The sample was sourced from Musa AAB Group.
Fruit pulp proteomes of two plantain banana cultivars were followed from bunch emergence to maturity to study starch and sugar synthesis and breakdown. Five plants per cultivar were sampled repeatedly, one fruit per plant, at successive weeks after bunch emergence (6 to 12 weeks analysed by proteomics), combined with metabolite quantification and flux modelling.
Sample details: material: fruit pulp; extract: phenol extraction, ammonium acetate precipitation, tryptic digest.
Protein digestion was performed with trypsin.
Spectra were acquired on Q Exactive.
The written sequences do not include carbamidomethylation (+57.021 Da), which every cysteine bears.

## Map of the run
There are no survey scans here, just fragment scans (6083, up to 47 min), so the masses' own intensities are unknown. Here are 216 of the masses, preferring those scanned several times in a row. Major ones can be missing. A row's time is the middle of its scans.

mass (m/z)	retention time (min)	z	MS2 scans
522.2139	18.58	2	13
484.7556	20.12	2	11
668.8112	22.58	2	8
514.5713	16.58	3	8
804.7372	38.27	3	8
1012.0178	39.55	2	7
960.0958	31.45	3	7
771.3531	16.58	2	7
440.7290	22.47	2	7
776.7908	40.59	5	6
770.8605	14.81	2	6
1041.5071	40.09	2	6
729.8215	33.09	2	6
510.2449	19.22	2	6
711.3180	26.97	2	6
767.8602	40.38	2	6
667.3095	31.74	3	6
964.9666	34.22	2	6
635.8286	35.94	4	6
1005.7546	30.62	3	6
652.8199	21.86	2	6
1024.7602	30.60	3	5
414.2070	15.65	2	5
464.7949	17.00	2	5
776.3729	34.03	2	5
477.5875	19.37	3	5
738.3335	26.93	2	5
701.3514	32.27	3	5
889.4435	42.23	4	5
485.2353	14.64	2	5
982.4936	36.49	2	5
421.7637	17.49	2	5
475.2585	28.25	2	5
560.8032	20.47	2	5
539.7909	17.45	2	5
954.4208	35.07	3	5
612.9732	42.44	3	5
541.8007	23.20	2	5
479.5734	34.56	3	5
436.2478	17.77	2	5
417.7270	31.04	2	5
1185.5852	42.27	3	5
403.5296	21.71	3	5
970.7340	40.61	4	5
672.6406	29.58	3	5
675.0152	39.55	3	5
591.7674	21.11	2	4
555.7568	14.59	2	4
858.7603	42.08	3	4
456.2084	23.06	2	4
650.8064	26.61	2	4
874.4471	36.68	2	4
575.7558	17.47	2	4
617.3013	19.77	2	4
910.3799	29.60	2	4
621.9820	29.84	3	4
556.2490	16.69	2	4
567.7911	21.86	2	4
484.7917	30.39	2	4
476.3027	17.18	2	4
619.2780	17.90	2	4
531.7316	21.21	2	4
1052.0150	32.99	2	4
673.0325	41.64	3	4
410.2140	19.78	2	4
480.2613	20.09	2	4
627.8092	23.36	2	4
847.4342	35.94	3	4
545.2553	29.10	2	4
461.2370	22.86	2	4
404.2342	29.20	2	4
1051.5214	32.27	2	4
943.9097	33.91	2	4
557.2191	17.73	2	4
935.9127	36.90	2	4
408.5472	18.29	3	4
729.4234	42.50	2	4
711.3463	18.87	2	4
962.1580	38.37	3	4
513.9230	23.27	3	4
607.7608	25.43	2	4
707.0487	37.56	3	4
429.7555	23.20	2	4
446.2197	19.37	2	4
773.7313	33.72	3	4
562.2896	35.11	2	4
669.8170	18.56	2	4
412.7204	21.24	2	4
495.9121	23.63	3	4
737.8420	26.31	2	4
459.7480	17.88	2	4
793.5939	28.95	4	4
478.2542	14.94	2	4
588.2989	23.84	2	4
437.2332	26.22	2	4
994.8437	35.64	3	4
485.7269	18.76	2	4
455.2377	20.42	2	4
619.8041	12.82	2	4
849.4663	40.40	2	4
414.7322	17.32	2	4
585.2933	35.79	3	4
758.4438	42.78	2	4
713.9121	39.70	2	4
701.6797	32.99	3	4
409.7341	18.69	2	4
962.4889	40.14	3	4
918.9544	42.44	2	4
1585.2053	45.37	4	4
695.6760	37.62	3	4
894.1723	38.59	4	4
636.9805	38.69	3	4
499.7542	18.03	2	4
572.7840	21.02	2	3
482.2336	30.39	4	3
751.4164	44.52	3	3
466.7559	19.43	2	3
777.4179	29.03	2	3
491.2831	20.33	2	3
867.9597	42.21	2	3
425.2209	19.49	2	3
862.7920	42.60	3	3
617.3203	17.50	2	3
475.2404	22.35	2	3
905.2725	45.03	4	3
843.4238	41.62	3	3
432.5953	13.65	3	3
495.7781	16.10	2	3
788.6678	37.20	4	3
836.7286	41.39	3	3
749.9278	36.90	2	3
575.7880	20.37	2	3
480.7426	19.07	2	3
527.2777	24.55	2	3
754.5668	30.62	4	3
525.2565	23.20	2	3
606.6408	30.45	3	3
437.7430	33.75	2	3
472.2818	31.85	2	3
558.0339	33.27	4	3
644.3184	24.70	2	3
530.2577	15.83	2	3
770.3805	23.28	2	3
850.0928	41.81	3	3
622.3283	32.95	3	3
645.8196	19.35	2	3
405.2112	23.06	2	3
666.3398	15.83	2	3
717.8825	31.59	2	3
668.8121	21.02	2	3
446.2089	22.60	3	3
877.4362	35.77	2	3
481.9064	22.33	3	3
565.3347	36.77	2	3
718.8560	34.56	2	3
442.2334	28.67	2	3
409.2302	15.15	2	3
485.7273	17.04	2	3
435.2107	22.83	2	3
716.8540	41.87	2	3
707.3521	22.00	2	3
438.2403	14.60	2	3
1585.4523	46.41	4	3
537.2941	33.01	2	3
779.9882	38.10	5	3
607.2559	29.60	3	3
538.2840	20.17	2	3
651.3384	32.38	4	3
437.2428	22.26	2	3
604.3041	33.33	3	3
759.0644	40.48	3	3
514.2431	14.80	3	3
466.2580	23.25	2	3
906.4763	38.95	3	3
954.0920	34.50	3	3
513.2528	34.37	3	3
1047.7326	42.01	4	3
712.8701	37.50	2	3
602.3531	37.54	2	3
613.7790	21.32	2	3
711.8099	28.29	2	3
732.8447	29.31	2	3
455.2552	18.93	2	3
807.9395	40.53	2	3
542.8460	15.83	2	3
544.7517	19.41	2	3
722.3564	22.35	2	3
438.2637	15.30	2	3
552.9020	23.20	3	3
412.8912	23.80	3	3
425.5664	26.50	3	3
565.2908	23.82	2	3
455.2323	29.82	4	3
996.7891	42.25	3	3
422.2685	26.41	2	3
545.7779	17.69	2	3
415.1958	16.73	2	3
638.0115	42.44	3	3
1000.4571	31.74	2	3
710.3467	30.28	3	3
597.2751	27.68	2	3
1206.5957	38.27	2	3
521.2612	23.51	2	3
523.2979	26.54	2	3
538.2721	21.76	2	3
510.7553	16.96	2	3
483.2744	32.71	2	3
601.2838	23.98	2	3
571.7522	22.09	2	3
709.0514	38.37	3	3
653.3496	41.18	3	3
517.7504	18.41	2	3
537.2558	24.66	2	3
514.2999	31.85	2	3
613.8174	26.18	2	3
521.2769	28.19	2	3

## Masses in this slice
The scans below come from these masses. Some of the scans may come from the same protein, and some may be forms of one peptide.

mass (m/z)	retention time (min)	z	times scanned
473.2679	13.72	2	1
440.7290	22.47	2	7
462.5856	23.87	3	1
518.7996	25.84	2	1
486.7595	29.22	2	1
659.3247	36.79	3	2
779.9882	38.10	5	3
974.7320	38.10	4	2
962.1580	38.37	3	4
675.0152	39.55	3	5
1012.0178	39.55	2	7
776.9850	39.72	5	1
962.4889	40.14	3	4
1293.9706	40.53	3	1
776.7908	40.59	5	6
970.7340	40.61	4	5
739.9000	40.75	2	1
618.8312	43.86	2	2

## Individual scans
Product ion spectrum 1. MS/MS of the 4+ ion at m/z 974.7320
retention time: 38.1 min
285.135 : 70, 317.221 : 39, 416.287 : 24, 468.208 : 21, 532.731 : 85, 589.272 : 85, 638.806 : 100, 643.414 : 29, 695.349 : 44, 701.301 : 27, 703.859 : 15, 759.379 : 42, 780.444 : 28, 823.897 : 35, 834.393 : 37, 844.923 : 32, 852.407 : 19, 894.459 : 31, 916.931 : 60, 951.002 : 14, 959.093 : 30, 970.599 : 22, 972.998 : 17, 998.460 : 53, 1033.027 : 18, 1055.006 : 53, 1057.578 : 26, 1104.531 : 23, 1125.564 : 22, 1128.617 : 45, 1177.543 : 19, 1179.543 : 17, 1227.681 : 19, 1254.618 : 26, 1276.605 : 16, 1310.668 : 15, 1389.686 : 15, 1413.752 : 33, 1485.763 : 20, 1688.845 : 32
Match: HFGGSGGTPHEIVLQEGEYLVGM(ox)AGEVANYHGAVVLGK
Confidence: almost certain, 99%
Not ruled out: none close
Peak labels: b2 = 285.135, y3 = 317.221, y4 = 416.287, b10++ = 468.208, b11++ = 532.731, b12++ = 589.272, b13++ = 638.806, y7 = 643.414, b14++ = 695.349, b8 = 701.301, b15++ = 759.379, b16++ = 823.897, y17++ = 844.923, b17++ = 852.407, y18++ = 894.459, b18++ = 916.931, y19++ = 951.002, b19++ = 998.460, b20++ = 1055.006, y10 = 1057.578, b21++ = 1104.531, y22++ = 1125.564, y11 = 1128.617, b12 = 1177.543, y12 = 1227.681, b13 = 1276.605, y25++ = 1310.668, b14 = 1389.686, y14 = 1413.752, y17 = 1688.845

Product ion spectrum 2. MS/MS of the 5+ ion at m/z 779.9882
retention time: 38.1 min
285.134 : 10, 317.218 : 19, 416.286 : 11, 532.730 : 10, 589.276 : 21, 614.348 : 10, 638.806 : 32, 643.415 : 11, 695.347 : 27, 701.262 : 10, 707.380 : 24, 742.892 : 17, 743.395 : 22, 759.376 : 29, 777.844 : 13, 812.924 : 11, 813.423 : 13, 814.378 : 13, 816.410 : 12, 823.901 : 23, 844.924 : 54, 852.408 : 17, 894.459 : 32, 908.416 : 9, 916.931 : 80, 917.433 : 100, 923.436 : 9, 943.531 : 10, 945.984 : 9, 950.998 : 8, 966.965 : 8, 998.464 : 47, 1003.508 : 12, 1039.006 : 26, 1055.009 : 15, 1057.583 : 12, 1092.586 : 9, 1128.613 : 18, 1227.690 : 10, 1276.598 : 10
Same neutral mass as scan 1, at another charge and at about the same time. Recurring here: scan 1's y4, y7, y10, y11, y12, y17++, y18++ and y19++.
Match: HFGGSGGTPHEIVLQEGEYLVGM(ox)AGEVANYHGAVVLGK
Confidence: almost certain, 99%
Not ruled out: none close
Peak labels: b2 = 285.134, y3 = 317.218, y4 = 416.286, b11++ = 532.730, b12++ = 589.276, y12++ = 614.348, b13++ = 638.806, y7 = 643.415, b14++ = 695.347, y14++ = 707.380, y15++ = 742.892, y15++ isotope = 743.395, b15++ = 759.376, y17-CH4SO++ = 812.924, y17-CH4SO++ isotope = 813.423, y16++ = 816.410, b16++ = 823.901, y17++ = 844.924, b17++ = 852.408, y18++ = 894.459, b18-NH3++ = 908.416, b18++ = 916.931, b18++ isotope = 917.433, b27+++ = 923.436, y9 = 943.531, y19++ = 950.998, b19++ = 998.464, b20++ = 1055.009, y10 = 1057.583, y11 = 1128.613, y12 = 1227.690, b13 = 1276.598

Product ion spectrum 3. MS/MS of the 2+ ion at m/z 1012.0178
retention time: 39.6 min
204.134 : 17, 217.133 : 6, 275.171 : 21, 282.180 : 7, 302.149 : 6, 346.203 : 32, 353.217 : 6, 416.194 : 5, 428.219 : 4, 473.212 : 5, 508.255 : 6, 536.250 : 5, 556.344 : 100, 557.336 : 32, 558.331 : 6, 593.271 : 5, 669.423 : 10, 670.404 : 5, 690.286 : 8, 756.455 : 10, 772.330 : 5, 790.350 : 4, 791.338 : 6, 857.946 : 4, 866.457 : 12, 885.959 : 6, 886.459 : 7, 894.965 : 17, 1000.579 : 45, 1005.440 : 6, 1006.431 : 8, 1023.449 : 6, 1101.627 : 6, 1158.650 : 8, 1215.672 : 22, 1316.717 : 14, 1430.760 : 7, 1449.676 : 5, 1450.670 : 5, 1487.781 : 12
Match: AYGPFGNTGGTPFSLPIAAGK
Confidence: almost certain, 99%
Not ruled out: none close
Peak labels: y2 = 204.134, y3 = 275.171, PIA internal = 282.180, GPF internal = 302.149, PIAA internal = 353.217, PFGN internal = 416.194, a5 = 508.255, b5 = 536.250, y6 = 556.344, b6 = 593.271, y7 = 669.423, b7-NH3 = 690.286, y8 = 756.455, b8-H2O = 790.350, b8-NH3 = 791.338, y18-NH3++ = 857.946, y18++ = 866.457, y19-H2O++ = 885.959, y19-NH3++ = 886.459, y19++ = 894.965, y10 = 1000.579, b11-H2O = 1005.440, b11-NH3 = 1006.431, b11 = 1023.449, y11 = 1101.627, y12 = 1158.650, y13 = 1215.672, y14 = 1316.717, y15 = 1430.760, b15-H2O = 1449.676, b15-NH3 = 1450.670, y16 = 1487.781

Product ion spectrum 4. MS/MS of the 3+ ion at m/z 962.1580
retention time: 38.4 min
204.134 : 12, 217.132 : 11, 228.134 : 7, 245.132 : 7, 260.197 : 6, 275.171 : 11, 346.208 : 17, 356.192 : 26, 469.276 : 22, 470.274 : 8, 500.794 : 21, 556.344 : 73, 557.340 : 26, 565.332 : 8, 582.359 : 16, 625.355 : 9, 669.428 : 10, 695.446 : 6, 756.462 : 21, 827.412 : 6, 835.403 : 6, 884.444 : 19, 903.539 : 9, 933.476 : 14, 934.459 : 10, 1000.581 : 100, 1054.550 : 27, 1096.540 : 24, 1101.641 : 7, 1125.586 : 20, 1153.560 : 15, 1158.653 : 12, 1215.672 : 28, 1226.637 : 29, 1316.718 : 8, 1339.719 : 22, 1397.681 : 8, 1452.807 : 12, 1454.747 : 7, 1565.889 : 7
Relative to scan 3, this peptide measures about 861.43 Da heavier. Shared peaks include that scan's y3, y6, y7, y8, y10, y12, y13 and y14. Moved by the same mass: that scan's b5 to 1397.681 (b13 here).
Match: LGFSTNNKAYGPFGNTGGTPFSLPIAAGK
Confidence: almost certain, 99%
Not ruled out: none close
Peak labels: y2 = 204.134, y3 = 275.171, y4 = 346.208, y10++ = 500.794, y6 = 556.344, y7 = 669.428, y8 = 756.462, b16++ = 835.403, b9 = 933.476, y10 = 1000.581, b10 = 1096.540, b11 = 1153.560, y12 = 1158.653, y13 = 1215.672, y14 = 1316.718, b13 = 1397.681

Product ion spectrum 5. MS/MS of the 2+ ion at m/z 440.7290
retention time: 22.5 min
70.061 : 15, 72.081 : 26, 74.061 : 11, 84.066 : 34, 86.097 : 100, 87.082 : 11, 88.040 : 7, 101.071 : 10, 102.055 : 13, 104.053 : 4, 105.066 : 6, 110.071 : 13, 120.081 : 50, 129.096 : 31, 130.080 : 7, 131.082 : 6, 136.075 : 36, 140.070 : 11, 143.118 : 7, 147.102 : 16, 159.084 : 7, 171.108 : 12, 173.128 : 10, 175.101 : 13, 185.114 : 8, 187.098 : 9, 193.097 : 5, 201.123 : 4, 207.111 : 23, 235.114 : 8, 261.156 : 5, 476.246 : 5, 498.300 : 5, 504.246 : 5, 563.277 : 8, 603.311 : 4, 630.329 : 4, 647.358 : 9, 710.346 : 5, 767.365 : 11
Match: LGFSTNNK
Confidence: almost certain, 99%
Not ruled out: none close
Peak labels: Imm-T = 74.061, Imm-L/I = 86.097, Imm-F = 120.081, a2 = 143.118, y2 = 261.156, y4 = 476.246, y5 = 563.277, y6 = 710.346, y7 = 767.365

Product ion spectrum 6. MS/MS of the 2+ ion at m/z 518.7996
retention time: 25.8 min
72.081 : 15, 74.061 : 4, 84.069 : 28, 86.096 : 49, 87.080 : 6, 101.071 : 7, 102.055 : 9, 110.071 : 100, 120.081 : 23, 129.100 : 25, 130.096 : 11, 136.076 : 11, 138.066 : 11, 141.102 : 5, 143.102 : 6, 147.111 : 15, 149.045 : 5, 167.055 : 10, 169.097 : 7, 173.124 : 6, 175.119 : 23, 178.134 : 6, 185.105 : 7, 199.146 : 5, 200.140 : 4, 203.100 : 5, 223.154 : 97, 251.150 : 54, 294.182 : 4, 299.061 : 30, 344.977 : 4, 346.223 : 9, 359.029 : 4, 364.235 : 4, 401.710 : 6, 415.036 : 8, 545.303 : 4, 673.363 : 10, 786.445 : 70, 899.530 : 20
Match: HILQQLER
Confidence: almost certain, 99%
Not ruled out: none close
Peak labels: Imm-L/I = 86.096, Imm-Q = 101.071, Imm-E = 102.055, Imm-H = 110.071, y1 = 175.119, a2 = 223.154, b2 = 251.150, b3-H2O = 346.223, b3 = 364.235, y4 = 545.303, y5 = 673.363, y6 = 786.445, y7 = 899.530

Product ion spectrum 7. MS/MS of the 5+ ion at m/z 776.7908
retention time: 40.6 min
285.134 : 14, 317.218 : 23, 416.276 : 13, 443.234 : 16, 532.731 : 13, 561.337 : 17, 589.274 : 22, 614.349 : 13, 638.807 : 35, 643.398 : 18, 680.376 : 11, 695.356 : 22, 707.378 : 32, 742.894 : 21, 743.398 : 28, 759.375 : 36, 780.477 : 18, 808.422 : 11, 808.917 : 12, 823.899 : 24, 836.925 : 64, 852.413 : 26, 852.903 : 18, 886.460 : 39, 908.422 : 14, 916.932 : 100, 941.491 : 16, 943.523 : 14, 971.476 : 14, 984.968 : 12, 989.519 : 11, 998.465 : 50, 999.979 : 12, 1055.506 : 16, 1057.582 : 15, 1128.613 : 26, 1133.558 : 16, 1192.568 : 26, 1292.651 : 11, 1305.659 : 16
Relative to scan 1, the neutral mass is about 15.98 Da lighter. The peaks in common include that scan's b15++, b16++, b17++, b18++, b19++, y3, y10 and y11. Shifted by that mass, divided by the ion's charge: that scan's y17++ to 836.925, y18++ to 886.460.
Match: HFGGSGGTPHEIVLQEGEYLVGMAGEVANYHGAVVLGK
Confidence: almost certain, 99%
Not ruled out: none close
Peak labels: b2 = 285.134, y3 = 317.218, b11++ = 532.731, b12++ = 589.274, y12++ = 614.349, b13++ = 638.807, b14++ = 695.356, y14++ = 707.378, y15++ = 742.894, y15++ isotope = 743.398, b15++ = 759.375, y8 = 780.477, y16++ = 808.422, y16++ isotope = 808.917, b16++ = 823.899, y17++ = 836.925, b17++ = 852.413, y18++ = 886.460, b18-NH3++ = 908.422, b18++ = 916.932, y9 = 943.523, b19++ = 998.465, y10 = 1057.582, y11 = 1128.613

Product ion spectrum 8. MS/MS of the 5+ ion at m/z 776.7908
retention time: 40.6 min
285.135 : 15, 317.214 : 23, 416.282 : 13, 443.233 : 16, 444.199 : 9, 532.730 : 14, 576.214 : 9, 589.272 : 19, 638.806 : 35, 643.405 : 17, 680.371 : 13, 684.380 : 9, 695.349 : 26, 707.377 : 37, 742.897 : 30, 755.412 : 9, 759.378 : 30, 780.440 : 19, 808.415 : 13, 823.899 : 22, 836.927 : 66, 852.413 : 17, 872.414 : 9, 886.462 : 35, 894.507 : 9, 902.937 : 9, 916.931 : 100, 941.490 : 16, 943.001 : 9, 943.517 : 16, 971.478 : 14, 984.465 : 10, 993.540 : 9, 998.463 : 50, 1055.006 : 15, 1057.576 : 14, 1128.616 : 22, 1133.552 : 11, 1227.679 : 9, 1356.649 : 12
The same precursor as scan 7 and at about the same time. Recurring here: that scan's y3, y10, y11, y14++, y15++, y16++, y17++ and y18++.
Match: HFGGSGGTPHEIVLQEGEYLVGMAGEVANYHGAVVLGK
Confidence: almost certain, 99%
Not ruled out: none close
Peak labels: b2 = 285.135, y3 = 317.214, y4 = 416.282, b11++ = 532.730, b12++ = 589.272, b13++ = 638.806, b14++ = 695.349, y14++ = 707.377, y15++ = 742.897, b15++ = 759.378, y16++ = 808.415, b16++ = 823.899, y17++ = 836.927, b17++ = 852.413, y18++ = 886.462, b18++ = 916.931, y19++ = 943.001, b19++ = 998.463, b20++ = 1055.006, y10 = 1057.576, y11 = 1128.616, y12 = 1227.679
Probably co-isolated: CSYTVWAAAVPGGGR/2 at m/z 776.37, with y5 = 443.233, y8 = 684.380, y9 = 755.412, y10 = 941.490

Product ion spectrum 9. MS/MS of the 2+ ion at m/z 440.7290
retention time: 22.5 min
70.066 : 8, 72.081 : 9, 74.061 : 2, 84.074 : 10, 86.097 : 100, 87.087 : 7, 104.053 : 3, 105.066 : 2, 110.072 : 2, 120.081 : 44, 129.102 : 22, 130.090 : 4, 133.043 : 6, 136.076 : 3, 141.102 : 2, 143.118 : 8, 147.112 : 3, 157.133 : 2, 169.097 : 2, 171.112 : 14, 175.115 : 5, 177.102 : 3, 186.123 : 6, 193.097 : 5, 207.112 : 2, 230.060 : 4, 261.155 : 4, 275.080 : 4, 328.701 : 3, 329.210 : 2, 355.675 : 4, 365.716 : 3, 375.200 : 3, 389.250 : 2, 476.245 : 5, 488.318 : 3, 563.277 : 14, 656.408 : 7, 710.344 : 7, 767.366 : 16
The same precursor as scan 5 and at about the same time. Shared peaks include that scan's y2, y4, y5, y6 and y7.
Match: LGFSTNNK
Confidence: almost certain, 99%
Not ruled out: none close
Peak labels: Imm-T = 74.061, Imm-L/I = 86.097, Imm-F = 120.081, y1-H2O = 129.102, a2 = 143.118, y1 = 147.112, b2 = 171.112, y2 = 261.155, y6++ = 355.675, y3 = 375.200, y4 = 476.245, y5 = 563.277, y6 = 710.344, y7 = 767.366

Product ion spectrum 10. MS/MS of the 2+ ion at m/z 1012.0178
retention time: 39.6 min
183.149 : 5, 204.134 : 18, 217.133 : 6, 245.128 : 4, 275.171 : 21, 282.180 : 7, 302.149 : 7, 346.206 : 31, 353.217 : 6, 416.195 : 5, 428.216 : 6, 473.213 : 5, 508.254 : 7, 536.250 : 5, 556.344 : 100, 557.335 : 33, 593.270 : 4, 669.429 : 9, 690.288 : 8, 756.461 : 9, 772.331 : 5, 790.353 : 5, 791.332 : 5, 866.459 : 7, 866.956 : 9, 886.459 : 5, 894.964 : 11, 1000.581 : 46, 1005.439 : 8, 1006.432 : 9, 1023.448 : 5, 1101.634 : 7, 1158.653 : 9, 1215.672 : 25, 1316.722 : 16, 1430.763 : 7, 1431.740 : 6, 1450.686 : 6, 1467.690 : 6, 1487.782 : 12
The same precursor as scan 3 and at about the same time. Recurring here: scan 3's y11, y12, y13, y14, y15, y16, y18++ and y19++.
Match: AYGPFGNTGGTPFSLPIAAGK
Confidence: almost certain, 99%
Not ruled out: none close
Peak labels: y2 = 204.134, PF-CO internal = 217.133, PF internal = 245.128, y3 = 275.171, PIA internal = 282.180, GPF internal = 302.149, y4 = 346.206, PIAA internal = 353.217, PFGN internal = 416.195, a5 = 508.254, b5 = 536.250, y6 = 556.344, b6 = 593.270, y7 = 669.429, b7-NH3 = 690.288, y8 = 756.461, b8-H2O = 790.353, b8-NH3 = 791.332, y18++ = 866.459, y18++ isotope = 866.956, y19-NH3++ = 886.459, y19++ = 894.964, y10 = 1000.581, b11-H2O = 1005.439, b11-NH3 = 1006.432, b11 = 1023.448, y11 = 1101.634, y12 = 1158.653, y13 = 1215.672, y14 = 1316.722, y15 = 1430.763, b15 = 1467.690, y16 = 1487.782

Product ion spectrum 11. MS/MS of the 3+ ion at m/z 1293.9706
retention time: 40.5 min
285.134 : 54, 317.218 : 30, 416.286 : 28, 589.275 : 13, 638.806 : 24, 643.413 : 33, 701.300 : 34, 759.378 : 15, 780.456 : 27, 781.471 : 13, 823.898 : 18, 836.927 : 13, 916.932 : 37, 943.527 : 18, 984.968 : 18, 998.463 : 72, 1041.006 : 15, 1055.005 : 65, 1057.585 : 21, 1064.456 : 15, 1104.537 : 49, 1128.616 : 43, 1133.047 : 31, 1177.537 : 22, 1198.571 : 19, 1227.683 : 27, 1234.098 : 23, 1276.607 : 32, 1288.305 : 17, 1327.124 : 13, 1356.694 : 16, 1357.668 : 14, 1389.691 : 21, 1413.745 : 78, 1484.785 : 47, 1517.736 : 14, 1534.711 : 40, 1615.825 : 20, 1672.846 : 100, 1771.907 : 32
Same neutral mass as scan 7, in a different charge state and at about the same time. The peaks in common include scan 7's b16++, b18++, b19++, y3, y9, y10, y11 and y17++.
Match: HFGGSGGTPHEIVLQEGEYLVGMAGEVANYHGAVVLGK
Confidence: almost certain, 99%
Not ruled out: none close
Peak labels: b2 = 285.134, y3 = 317.218, y4 = 416.286, b12++ = 589.275, b13++ = 638.806, y7 = 643.413, b8 = 701.300, b15++ = 759.378, b16++ = 823.898, y17++ = 836.927, b18++ = 916.932, y9 = 943.527, b19++ = 998.463, b20++ = 1055.005, y10 = 1057.585, b11 = 1064.456, b21++ = 1104.537, y11 = 1128.616, b22++ = 1133.047, b12 = 1177.537, b23++ = 1198.571, y12 = 1227.683, b24++ = 1234.098, b13 = 1276.607, precursor-NH3+++ = 1288.305, b26++ = 1327.124, b14 = 1389.691, y14 = 1413.745, y15 = 1484.785, b15 = 1517.736, y16 = 1615.825, y17 = 1672.846, y18 = 1771.907

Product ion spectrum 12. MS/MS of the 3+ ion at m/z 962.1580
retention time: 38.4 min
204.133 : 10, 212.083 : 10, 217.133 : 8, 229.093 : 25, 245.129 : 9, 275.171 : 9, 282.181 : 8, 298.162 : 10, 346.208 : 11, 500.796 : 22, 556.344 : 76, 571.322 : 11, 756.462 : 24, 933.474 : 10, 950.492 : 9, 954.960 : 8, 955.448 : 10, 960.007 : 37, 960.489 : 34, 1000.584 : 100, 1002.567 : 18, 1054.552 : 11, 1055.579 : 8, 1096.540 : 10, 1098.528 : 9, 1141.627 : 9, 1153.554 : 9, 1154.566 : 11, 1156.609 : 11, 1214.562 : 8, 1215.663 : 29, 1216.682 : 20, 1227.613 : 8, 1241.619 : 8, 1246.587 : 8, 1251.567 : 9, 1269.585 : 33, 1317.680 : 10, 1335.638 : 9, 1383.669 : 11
The same precursor as scan 4 and at about the same time. Recurring here: scan 4's y2, y3, y4, y6, y8, y10, y10++ and y13.
Match: LGFSTNNKAYGPFGNTGGTPFSLPIAAGK
Confidence: highly likely, 90%
Not ruled out: none close
Peak labels: y2 = 204.133, PF-CO internal = 217.133, NN internal = 229.093, PF internal = 245.129, y3 = 275.171, PIA internal = 282.181, y4 = 346.208, y10++ = 500.796, y6 = 556.344, y12-NH3++ = 571.322, y8 = 756.462, b9 = 933.474, y10 = 1000.584, b10 = 1096.540, y12-NH3 = 1141.627, b11 = 1153.554, b11 isotope = 1154.566, y13 = 1215.663

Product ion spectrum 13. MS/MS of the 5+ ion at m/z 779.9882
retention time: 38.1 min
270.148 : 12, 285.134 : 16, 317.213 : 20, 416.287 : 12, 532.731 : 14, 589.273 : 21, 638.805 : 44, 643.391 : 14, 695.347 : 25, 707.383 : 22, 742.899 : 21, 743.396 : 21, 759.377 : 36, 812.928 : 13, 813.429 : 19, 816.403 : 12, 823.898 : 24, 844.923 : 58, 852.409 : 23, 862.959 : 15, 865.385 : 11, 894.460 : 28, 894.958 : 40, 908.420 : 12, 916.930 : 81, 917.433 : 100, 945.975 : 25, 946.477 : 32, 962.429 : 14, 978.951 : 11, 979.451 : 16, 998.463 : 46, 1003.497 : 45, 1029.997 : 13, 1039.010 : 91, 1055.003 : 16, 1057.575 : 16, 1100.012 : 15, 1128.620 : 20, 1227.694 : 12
The same precursor as scan 2 and at about the same time. Shared peaks include that scan's b20++, y4, y10, y11, y14++, y15++, y17++ and y18++.
Match: HFGGSGGTPHEIVLQEGEYLVGM(ox)AGEVANYHGAVVLGK
Confidence: almost certain, 99%
Not ruled out: none close
Peak labels: b2 = 285.134, y4 = 416.287, b11++ = 532.731, b12++ = 589.273, b13++ = 638.805, b14++ = 695.347, y14++ = 707.383, y15++ = 742.899, y15++ isotope = 743.396, b15++ = 759.377, y17-CH4SO++ = 812.928, y17-CH4SO++ isotope = 813.429, b16++ = 823.898, y17++ = 844.923, b17++ = 852.409, y18++ = 894.460, y18++ isotope = 894.958, b18-NH3++ = 908.420, b18++ = 916.930, b18++ isotope = 917.433, b19++ = 998.463, b20++ = 1055.003, y10 = 1057.575, y11 = 1128.620

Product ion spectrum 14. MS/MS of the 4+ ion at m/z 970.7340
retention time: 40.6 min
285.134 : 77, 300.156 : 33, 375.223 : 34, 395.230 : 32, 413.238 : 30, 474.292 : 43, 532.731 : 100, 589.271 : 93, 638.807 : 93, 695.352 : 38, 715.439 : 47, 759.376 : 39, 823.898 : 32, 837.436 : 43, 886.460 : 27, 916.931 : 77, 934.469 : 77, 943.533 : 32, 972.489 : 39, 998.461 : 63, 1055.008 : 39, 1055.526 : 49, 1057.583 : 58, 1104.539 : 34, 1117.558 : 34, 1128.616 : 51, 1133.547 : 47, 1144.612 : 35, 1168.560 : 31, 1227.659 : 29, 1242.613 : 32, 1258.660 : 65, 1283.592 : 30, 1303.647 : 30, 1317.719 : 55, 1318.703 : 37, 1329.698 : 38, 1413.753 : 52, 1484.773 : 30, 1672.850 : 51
Same neutral mass as scan 7, in a different charge state and at about the same time. The peaks in common include that scan's b15++, b16++, b18++, b19++, y9, y10, y11 and y18++.
Match: HFGGSGGTPHEIVLQEGEYLVGMAGEVANYHGAVVLGK
Confidence: highly likely, 90%
Not ruled out: none close
Peak labels: b2 = 285.134, EVA internal = 300.156, b11++ = 532.731, b12++ = 589.271, b13++ = 638.807, b14++ = 695.352, b15++ = 759.376, b16++ = 823.898, y18++ = 886.460, b18++ = 916.931, y9 = 943.533, b19++ = 998.461, b20++ = 1055.008, y10 = 1057.583, b21++ = 1104.539, y22++ = 1117.558, y11 = 1128.616, y14 = 1413.753, y15 = 1484.773, y17 = 1672.850

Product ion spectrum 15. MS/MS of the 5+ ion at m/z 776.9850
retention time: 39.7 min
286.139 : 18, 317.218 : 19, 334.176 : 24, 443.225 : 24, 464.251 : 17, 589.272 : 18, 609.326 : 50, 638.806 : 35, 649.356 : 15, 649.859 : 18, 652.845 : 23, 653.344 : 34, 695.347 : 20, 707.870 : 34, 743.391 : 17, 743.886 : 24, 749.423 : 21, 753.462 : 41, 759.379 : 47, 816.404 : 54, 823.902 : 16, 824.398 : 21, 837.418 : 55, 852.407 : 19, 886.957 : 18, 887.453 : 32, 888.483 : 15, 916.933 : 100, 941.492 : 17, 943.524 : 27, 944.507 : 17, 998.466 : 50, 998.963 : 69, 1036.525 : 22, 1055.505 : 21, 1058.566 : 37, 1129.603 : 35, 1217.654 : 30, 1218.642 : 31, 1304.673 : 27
Against scan 7, this peptide measures about 0.97 Da heavier. Shared peaks include scan 7's b14++, b15++, b16++, b17++, b18++, b19++, y3 and y9. Moved by the same mass, divided by the ion's charge: that scan's y10 to 1058.566, y11 to 1129.603, y14++ to 707.870, y15++ to 743.391, y17++ to 837.418.
Match: HFGGSGGTPHEIVLQEGEYLVGMAGEVAN(deam)YHGAVVLGK
Confidence: highly likely, 85%
Not ruled out: something else (less likely, 15%)
Peak labels: GEV internal = 286.139, y3 = 317.218, b12++ = 589.272, b13++ = 638.806, b14++ = 695.347, y14++ = 707.870, y15++ = 743.391, y15++ isotope = 743.886, b15++ = 759.379, b16++ = 823.902, b16++ isotope = 824.398, y17++ = 837.418, b17++ = 852.407, y18++ = 886.957, y18++ isotope = 887.453, b18++ = 916.933, y9 = 943.524, b19++ = 998.466, b19++ isotope = 998.963, y10 = 1058.566, y11 = 1129.603

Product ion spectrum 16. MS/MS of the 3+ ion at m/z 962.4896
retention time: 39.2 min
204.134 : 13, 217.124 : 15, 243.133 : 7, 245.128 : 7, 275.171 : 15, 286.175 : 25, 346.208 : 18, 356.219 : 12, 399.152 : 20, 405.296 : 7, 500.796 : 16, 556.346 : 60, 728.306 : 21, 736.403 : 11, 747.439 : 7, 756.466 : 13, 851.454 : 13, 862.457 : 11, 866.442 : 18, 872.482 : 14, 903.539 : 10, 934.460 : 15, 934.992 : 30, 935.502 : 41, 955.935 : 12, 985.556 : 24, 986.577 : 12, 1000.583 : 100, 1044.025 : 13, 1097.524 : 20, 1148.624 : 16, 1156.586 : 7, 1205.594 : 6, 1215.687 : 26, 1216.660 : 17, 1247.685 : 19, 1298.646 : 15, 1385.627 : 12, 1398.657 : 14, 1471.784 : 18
Match: LGFSTN(deam)NKAYGPFGNTGGTPFSLPIAAGK
Confidence: about even, 40%
Not ruled out: LGFSTNN(deam)KAYGPFGNTGGTPFSLPIAAGK (about even, 40%); something else (less likely, 20%)
Positional isomers that this scan does not fully resolve.
Peak labels for the leading candidate: y2 = 204.134, PF internal = 245.128, y3 = 275.171, y4 = 346.208, y10++ = 500.796, y6 = 556.346, y8 = 756.466, y9 = 903.539, b9 = 934.460, y10 = 1000.583, b10 = 1097.524, y13 = 1215.687, b13 = 1398.657

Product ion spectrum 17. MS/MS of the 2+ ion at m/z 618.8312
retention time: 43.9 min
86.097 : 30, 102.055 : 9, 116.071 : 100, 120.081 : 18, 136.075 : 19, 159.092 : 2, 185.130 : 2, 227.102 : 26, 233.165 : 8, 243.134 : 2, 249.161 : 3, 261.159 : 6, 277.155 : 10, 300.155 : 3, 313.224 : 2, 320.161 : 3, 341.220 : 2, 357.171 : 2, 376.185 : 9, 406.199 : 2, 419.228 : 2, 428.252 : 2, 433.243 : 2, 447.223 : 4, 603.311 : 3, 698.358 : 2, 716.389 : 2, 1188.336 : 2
Match: FLDAIGVYLEP
Confidence: almost certain, 98%
Not ruled out: none close
Peak labels: Imm-L/I = 86.097, Imm-E = 102.055, y1 = 116.071, Imm-F = 120.081, Imm-Y = 136.075, AI internal = 185.130, y2-H2O = 227.102, a2 = 233.165, LE internal = 243.134, YL-CO internal = 249.161, b2 = 261.159, YL internal = 277.155, LDA internal = 300.155, GVY internal = 320.161, AIGV internal = 341.220, b3 = 376.185, YLE internal = 406.199, a4 = 419.228, IGVY internal = 433.243, b4 = 447.223, b7 = 716.389

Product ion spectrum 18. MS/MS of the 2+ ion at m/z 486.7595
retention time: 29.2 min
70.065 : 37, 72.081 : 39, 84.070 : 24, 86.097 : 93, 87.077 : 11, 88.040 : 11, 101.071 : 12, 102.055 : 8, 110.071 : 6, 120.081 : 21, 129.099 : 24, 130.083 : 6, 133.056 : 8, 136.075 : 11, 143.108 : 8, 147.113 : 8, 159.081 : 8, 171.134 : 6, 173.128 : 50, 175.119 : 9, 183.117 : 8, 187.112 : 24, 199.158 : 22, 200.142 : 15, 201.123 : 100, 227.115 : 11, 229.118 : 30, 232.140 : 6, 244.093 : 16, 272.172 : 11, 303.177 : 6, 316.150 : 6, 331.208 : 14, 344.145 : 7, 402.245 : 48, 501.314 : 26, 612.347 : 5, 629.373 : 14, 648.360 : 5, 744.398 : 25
Match: DLDQVAGRV
Confidence: almost certain, 99%
Not ruled out: none close
Peak labels: Imm-V = 72.081, Imm-L/I = 86.097, a1 = 88.040, Imm-Q = 101.071, a2 = 201.123, b2 = 229.118, DQ internal = 244.093, a3 = 316.150, y3 = 331.208, b3 = 344.145, y4 = 402.245, y5 = 501.314, y6-NH3 = 612.347, y6 = 629.373, y7 = 744.398

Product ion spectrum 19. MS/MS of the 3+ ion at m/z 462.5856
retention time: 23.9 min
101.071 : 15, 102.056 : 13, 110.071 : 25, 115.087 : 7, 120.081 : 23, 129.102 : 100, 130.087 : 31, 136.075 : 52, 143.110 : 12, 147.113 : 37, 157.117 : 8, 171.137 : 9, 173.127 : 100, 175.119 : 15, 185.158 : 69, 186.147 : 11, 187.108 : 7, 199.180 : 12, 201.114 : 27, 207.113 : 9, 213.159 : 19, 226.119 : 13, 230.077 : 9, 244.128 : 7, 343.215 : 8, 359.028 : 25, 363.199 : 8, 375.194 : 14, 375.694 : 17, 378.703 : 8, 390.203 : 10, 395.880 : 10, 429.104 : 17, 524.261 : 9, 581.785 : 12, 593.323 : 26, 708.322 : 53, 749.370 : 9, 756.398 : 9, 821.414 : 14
Match: TVKDVSPHEFVK
Confidence: highly likely, 90%
Not ruled out: none close
Peak labels: Imm-E = 102.056, Imm-H = 110.071, Imm-F = 120.081, y1-H2O = 129.102, y1-NH3 = 130.087, y1 = 147.113, a2 = 173.127, y6++ = 378.703, y10+++ = 395.880, y10++ = 593.323, y6 = 756.398

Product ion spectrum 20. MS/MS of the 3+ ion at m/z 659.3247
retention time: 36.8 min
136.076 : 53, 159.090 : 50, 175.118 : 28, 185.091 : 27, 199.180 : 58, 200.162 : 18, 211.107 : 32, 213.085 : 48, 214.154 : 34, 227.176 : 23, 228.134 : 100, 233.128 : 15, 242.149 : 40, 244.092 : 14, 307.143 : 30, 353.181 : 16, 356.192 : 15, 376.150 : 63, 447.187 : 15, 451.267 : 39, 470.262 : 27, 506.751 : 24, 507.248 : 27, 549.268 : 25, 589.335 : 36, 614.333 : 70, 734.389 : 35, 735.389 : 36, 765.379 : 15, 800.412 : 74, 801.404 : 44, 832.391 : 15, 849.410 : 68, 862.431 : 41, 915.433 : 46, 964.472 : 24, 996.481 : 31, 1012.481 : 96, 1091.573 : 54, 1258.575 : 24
Match: FKELAPYDPDWYYIR
Confidence: almost certain, 99%
Not ruled out: none close
Peak labels: Imm-Y = 136.076, Imm-W = 159.090, y1 = 175.118, PYD internal = 376.150, APYD internal = 447.187, y3 = 451.267, y7++ = 506.751, y7++ isotope = 507.248, b5 = 589.335, y4 = 614.333, y5 = 800.412, y6 = 915.433, b8 = 964.472, y7 = 1012.481

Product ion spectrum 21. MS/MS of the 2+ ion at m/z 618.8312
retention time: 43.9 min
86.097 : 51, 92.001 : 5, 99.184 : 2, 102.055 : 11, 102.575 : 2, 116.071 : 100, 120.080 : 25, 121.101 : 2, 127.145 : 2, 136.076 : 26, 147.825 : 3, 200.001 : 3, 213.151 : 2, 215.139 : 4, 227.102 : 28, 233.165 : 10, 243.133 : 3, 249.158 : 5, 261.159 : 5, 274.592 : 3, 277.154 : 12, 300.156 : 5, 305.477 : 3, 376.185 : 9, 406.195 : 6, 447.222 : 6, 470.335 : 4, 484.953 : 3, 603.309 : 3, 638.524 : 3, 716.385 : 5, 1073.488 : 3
The same precursor as scan 17 and at about the same time. Shared peaks include that scan's b2, b3, b4 and y1.
Match: FLDAIGVYLEP
Confidence: almost certain, 99%
Not ruled out: none close
Peak labels: Imm-L/I = 86.097, Imm-E = 102.055, y1 = 116.071, Imm-F = 120.080, Imm-Y = 136.076, LE-CO internal = 215.139, y2-H2O = 227.102, a2 = 233.165, LE internal = 243.133, YL-CO internal = 249.158, b2 = 261.159, YL internal = 277.154, LDA internal = 300.156, b3 = 376.185, YLE internal = 406.195, b4 = 447.222

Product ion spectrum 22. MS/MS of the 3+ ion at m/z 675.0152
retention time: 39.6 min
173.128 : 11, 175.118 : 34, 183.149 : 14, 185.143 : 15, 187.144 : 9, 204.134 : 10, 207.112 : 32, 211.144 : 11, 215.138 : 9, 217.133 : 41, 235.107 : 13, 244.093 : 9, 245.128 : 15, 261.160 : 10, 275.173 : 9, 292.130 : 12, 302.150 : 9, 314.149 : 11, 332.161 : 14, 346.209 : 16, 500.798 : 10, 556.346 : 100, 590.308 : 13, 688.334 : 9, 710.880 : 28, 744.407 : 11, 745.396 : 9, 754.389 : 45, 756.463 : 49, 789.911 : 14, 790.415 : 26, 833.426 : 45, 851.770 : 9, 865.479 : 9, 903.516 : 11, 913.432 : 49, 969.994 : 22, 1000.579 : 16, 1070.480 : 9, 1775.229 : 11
The same neutral mass as scan 3, in a different charge state and at about the same time. The peaks in common include that scan's y2, y3, y6, y8 and y10.
Match: AYGPFGNTGGTPFSLPIAAGK
Confidence: almost certain, 99%
Not ruled out: none close
Peak labels: y2 = 204.134, a2 = 207.112, b2 = 235.107, y3 = 275.173, b3 = 292.130, GPF internal = 302.150, PFS-H2O internal = 314.149, PFS internal = 332.161, y4 = 346.209, y10++ = 500.798, y6 = 556.346, y16++ = 744.407, y8 = 756.463, y9 = 903.516, y10 = 1000.579

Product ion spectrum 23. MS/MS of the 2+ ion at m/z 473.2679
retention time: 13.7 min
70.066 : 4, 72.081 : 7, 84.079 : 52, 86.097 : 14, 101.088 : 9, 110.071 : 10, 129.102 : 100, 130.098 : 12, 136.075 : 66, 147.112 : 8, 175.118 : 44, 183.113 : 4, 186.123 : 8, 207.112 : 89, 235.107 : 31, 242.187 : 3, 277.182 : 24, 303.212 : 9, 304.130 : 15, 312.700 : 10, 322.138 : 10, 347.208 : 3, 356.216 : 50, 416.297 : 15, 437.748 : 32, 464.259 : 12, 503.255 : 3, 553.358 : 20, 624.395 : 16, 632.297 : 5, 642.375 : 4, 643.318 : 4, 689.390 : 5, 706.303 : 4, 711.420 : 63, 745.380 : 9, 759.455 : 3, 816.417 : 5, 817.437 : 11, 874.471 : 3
Match: AYSAHLKR
Confidence: almost certain, 99%
Not ruled out: none close
Peak labels: Imm-K-NH3 = 84.079, Imm-L/I = 86.097, Imm-H = 110.071, Imm-Y = 136.075, y1 = 175.118, a2 = 207.112, b2 = 235.107, LK internal = 242.187, y4++ = 277.182, y2 = 303.212, b3-H2O = 304.130, y5++ = 312.700, b3 = 322.138, y6-H2O++ = 347.208, y6++ = 356.216, y3 = 416.297, y7++ = 437.748, precursor-H2O++ = 464.259, y4 = 553.358, y5 = 624.395, b6 = 643.318, y6 = 711.420

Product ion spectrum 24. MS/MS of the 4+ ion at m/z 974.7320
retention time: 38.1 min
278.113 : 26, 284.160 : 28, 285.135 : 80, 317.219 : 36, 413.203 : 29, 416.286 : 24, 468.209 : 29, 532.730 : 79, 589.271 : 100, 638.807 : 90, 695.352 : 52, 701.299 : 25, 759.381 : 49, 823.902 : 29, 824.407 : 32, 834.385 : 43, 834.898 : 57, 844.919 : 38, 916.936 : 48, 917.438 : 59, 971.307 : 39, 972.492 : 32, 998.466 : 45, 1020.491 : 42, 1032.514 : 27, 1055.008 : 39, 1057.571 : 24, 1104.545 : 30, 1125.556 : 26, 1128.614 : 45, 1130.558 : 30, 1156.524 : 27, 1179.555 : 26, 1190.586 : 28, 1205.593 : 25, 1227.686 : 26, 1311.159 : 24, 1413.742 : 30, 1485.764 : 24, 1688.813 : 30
Same precursor as scan 1 and at about the same time. Recurring here: that scan's y4, y10, y11, y12, y14, y17, y17++ and y22++.
Match: HFGGSGGTPHEIVLQEGEYLVGM(ox)AGEVANYHGAVVLGK
Confidence: almost certain, 99%
Not ruled out: none close
Peak labels: NY internal = 278.113, b2 = 285.135, y3 = 317.219, y4 = 416.286, b10++ = 468.209, b11++ = 532.730, b12++ = 589.271, b13++ = 638.807, b14++ = 695.352, b8 = 701.299, b15++ = 759.381, b16++ = 823.902, b16++ isotope = 824.407, y17++ = 844.919, b18++ = 916.936, b18++ isotope = 917.438, b19++ = 998.466, y20++ = 1032.514, b20++ = 1055.008, y10 = 1057.571, b21++ = 1104.545, y22++ = 1125.556, y11 = 1128.614, y12 = 1227.686, y14 = 1413.742, y17 = 1688.813

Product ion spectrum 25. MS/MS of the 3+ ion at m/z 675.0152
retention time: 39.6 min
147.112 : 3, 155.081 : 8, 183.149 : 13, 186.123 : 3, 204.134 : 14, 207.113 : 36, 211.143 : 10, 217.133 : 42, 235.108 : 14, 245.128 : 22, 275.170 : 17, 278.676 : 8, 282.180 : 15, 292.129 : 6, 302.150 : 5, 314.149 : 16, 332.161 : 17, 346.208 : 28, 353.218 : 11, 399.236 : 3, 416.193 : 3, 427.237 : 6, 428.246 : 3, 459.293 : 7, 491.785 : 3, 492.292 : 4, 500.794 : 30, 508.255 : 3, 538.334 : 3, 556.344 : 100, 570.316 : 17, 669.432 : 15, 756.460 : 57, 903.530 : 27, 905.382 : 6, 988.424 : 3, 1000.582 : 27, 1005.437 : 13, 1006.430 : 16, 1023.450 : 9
The same precursor as scan 22 and at about the same time. The peaks in common include that scan's y2, y3, y4, y6, y8, y9, y10 and y10++.
Match: AYGPFGNTGGTPFSLPIAAGK
Confidence: almost certain, 99%
Not ruled out: none close
Peak labels: y1 = 147.112, GP internal = 155.081, LP-CO internal = 183.149, y2-H2O = 186.123, y2 = 204.134, a2 = 207.113, LP internal = 211.143, PF-CO internal = 217.133, b2 = 235.108, PF internal = 245.128, y3 = 275.170, y6++ = 278.676, PIA internal = 282.180, b3 = 292.129, GPF internal = 302.150, PFS-H2O internal = 314.149, PFS internal = 332.161, y4 = 346.208, PIAA internal = 353.218, PFGN internal = 416.193, y5 = 459.293, y10-H2O++ = 491.785, y10++ = 500.794, y6 = 556.344, y7 = 669.432, y8 = 756.460, y9 = 903.530, b10-NH3 = 905.382, y10 = 1000.582, b11-H2O = 1005.437, b11-NH3 = 1006.430, b11 = 1023.450

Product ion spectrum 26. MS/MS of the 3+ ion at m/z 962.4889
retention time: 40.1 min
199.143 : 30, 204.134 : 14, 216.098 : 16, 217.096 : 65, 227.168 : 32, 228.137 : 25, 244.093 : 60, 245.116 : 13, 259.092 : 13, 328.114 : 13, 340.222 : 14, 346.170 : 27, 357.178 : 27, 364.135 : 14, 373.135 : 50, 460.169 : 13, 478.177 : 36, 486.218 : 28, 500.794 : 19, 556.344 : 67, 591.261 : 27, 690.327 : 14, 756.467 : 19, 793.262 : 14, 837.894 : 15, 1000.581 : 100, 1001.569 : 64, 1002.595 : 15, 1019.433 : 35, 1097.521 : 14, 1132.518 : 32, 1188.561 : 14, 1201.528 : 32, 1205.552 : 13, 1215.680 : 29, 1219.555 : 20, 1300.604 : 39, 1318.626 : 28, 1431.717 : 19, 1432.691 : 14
Match: LGFSTN(deam)NKAYGPFGNTGGTPFSLPIAAGK
Confidence: less likely, 25%
Not ruled out: LGFSTNN(deam)KAYGPFGNTGGTPFSLPIAAGK (less likely, 25%); something else (about even, 50%)
Positional isomers that this scan does not fully resolve.
Peak labels for the leading candidate: y2 = 204.134, TGG internal = 216.098, y10++ = 500.794, y6 = 556.344, y8 = 756.467, y10 = 1000.581, b10 = 1097.521, y13 = 1215.680

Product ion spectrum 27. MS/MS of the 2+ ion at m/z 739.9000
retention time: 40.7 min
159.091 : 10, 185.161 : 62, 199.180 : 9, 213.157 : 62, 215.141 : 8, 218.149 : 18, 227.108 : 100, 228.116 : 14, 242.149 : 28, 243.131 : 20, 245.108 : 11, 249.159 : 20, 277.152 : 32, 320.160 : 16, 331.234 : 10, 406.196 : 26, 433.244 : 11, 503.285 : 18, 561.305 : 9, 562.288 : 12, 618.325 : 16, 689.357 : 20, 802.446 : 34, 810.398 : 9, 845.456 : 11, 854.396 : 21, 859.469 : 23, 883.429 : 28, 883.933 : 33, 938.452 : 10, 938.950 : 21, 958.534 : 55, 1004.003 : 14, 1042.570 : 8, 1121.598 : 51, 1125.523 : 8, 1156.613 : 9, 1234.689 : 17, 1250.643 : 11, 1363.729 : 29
Against scan 17, the neutral mass is about 242.14 Da heavier. Shifted by that mass: that scan's b3 to 618.325 (b6 here), b4 to 689.357 (b7 here), b7 to 958.534 (b10 here).
Match: GGKFLDAIGVYLEP
Confidence: highly likely, 95%
Not ruled out: none close
Peak labels: AIG internal = 242.149, GVY internal = 320.160, YLE internal = 406.196, IGVY internal = 433.244, b11++ = 561.305, b6 = 618.325, b7 = 689.357, b8 = 802.446, b9 = 859.469, b10 = 958.534, b11 = 1121.598, b12 = 1234.689, b13 = 1363.729

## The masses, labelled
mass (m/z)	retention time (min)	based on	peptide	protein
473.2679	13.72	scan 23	AYSAHLKR	(wild Malaysian banana) hypothetical protein (A0A804KHK5)
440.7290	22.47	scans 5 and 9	LGFSTNNK	(wild Malaysian banana) hypothetical protein (A0A804KI35)
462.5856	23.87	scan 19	TVKDVSPHEFVK	(wild Malaysian banana) hypothetical protein (A0A804KHK5)
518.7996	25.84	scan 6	HILQQLER	(wild Malaysian banana) hypothetical protein (A0A804KHK5)
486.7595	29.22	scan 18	DLDQVAGRV	(wild Malaysian banana) hypothetical protein (A0A804KHK5)
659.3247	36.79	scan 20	FKELAPYDPDWYYIR	(wild Malaysian banana) hypothetical protein (A0A804KHK5)
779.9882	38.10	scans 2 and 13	HFGGSGGTPHEIVLQEGEYLVGM(ox)AGEVANYHGAVVLGK	(wild Malaysian banana) hypothetical protein (A0A804KI35)
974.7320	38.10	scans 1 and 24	HFGGSGGTPHEIVLQEGEYLVGM(ox)AGEVANYHGAVVLGK	(wild Malaysian banana) hypothetical protein (A0A804KI35)
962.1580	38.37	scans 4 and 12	LGFSTNNKAYGPFGNTGGTPFSLPIAAGK	(wild Malaysian banana) hypothetical protein (A0A804KI35)
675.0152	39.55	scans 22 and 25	AYGPFGNTGGTPFSLPIAAGK	(wild Malaysian banana) hypothetical protein (A0A804KI35)
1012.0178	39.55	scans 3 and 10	AYGPFGNTGGTPFSLPIAAGK	(wild Malaysian banana) hypothetical protein (A0A804KI35)
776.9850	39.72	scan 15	HFGGSGGTPHEIVLQEGEYLVGMAGEVAN(deam)YHGAVVLGK	(wild Malaysian banana) hypothetical protein (A0A804KI35)
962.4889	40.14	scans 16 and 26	LGFSTN(deam)NKAYGPFGNTGGTPFSLPIAAGK (site uncertain)	(wild Malaysian banana) hypothetical protein (A0A804KI35)
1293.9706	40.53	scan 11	HFGGSGGTPHEIVLQEGEYLVGMAGEVANYHGAVVLGK	(wild Malaysian banana) hypothetical protein (A0A804KI35)
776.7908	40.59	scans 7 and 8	HFGGSGGTPHEIVLQEGEYLVGMAGEVANYHGAVVLGK	(wild Malaysian banana) hypothetical protein (A0A804KI35)
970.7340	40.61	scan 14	HFGGSGGTPHEIVLQEGEYLVGMAGEVANYHGAVVLGK	(wild Malaysian banana) hypothetical protein (A0A804KI35)
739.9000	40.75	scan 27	GGKFLDAIGVYLEP	(wild Malaysian banana) hypothetical protein (A0A804KI35)
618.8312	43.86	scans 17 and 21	FLDAIGVYLEP	(wild Malaysian banana) hypothetical protein (A0A804KI35)

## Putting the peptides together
- Scans 1, 2, 3, 4, 5, 7, 8, 9, 10, 11, 12, 13, 14, 15, 16, 17, 21, 22, 24, 25 and 27: 6 peptides of (wild Malaysian banana) hypothetical protein (GSMUA_228920.1, A0A804KI35, Musa acuminata). These scans cover residues 54-120 and 128-141 of its 141 residues. Scan 26 may belong here too.
- Scans 6, 18, 19, 20 and 23: 5 peptides of (wild Malaysian banana) hypothetical protein (GSMUA_227370.1, A0A804KHK5, Musa acuminata). These scans cover residues 8-27, 45-59, 105-112 and 133-141 of its 141 residues.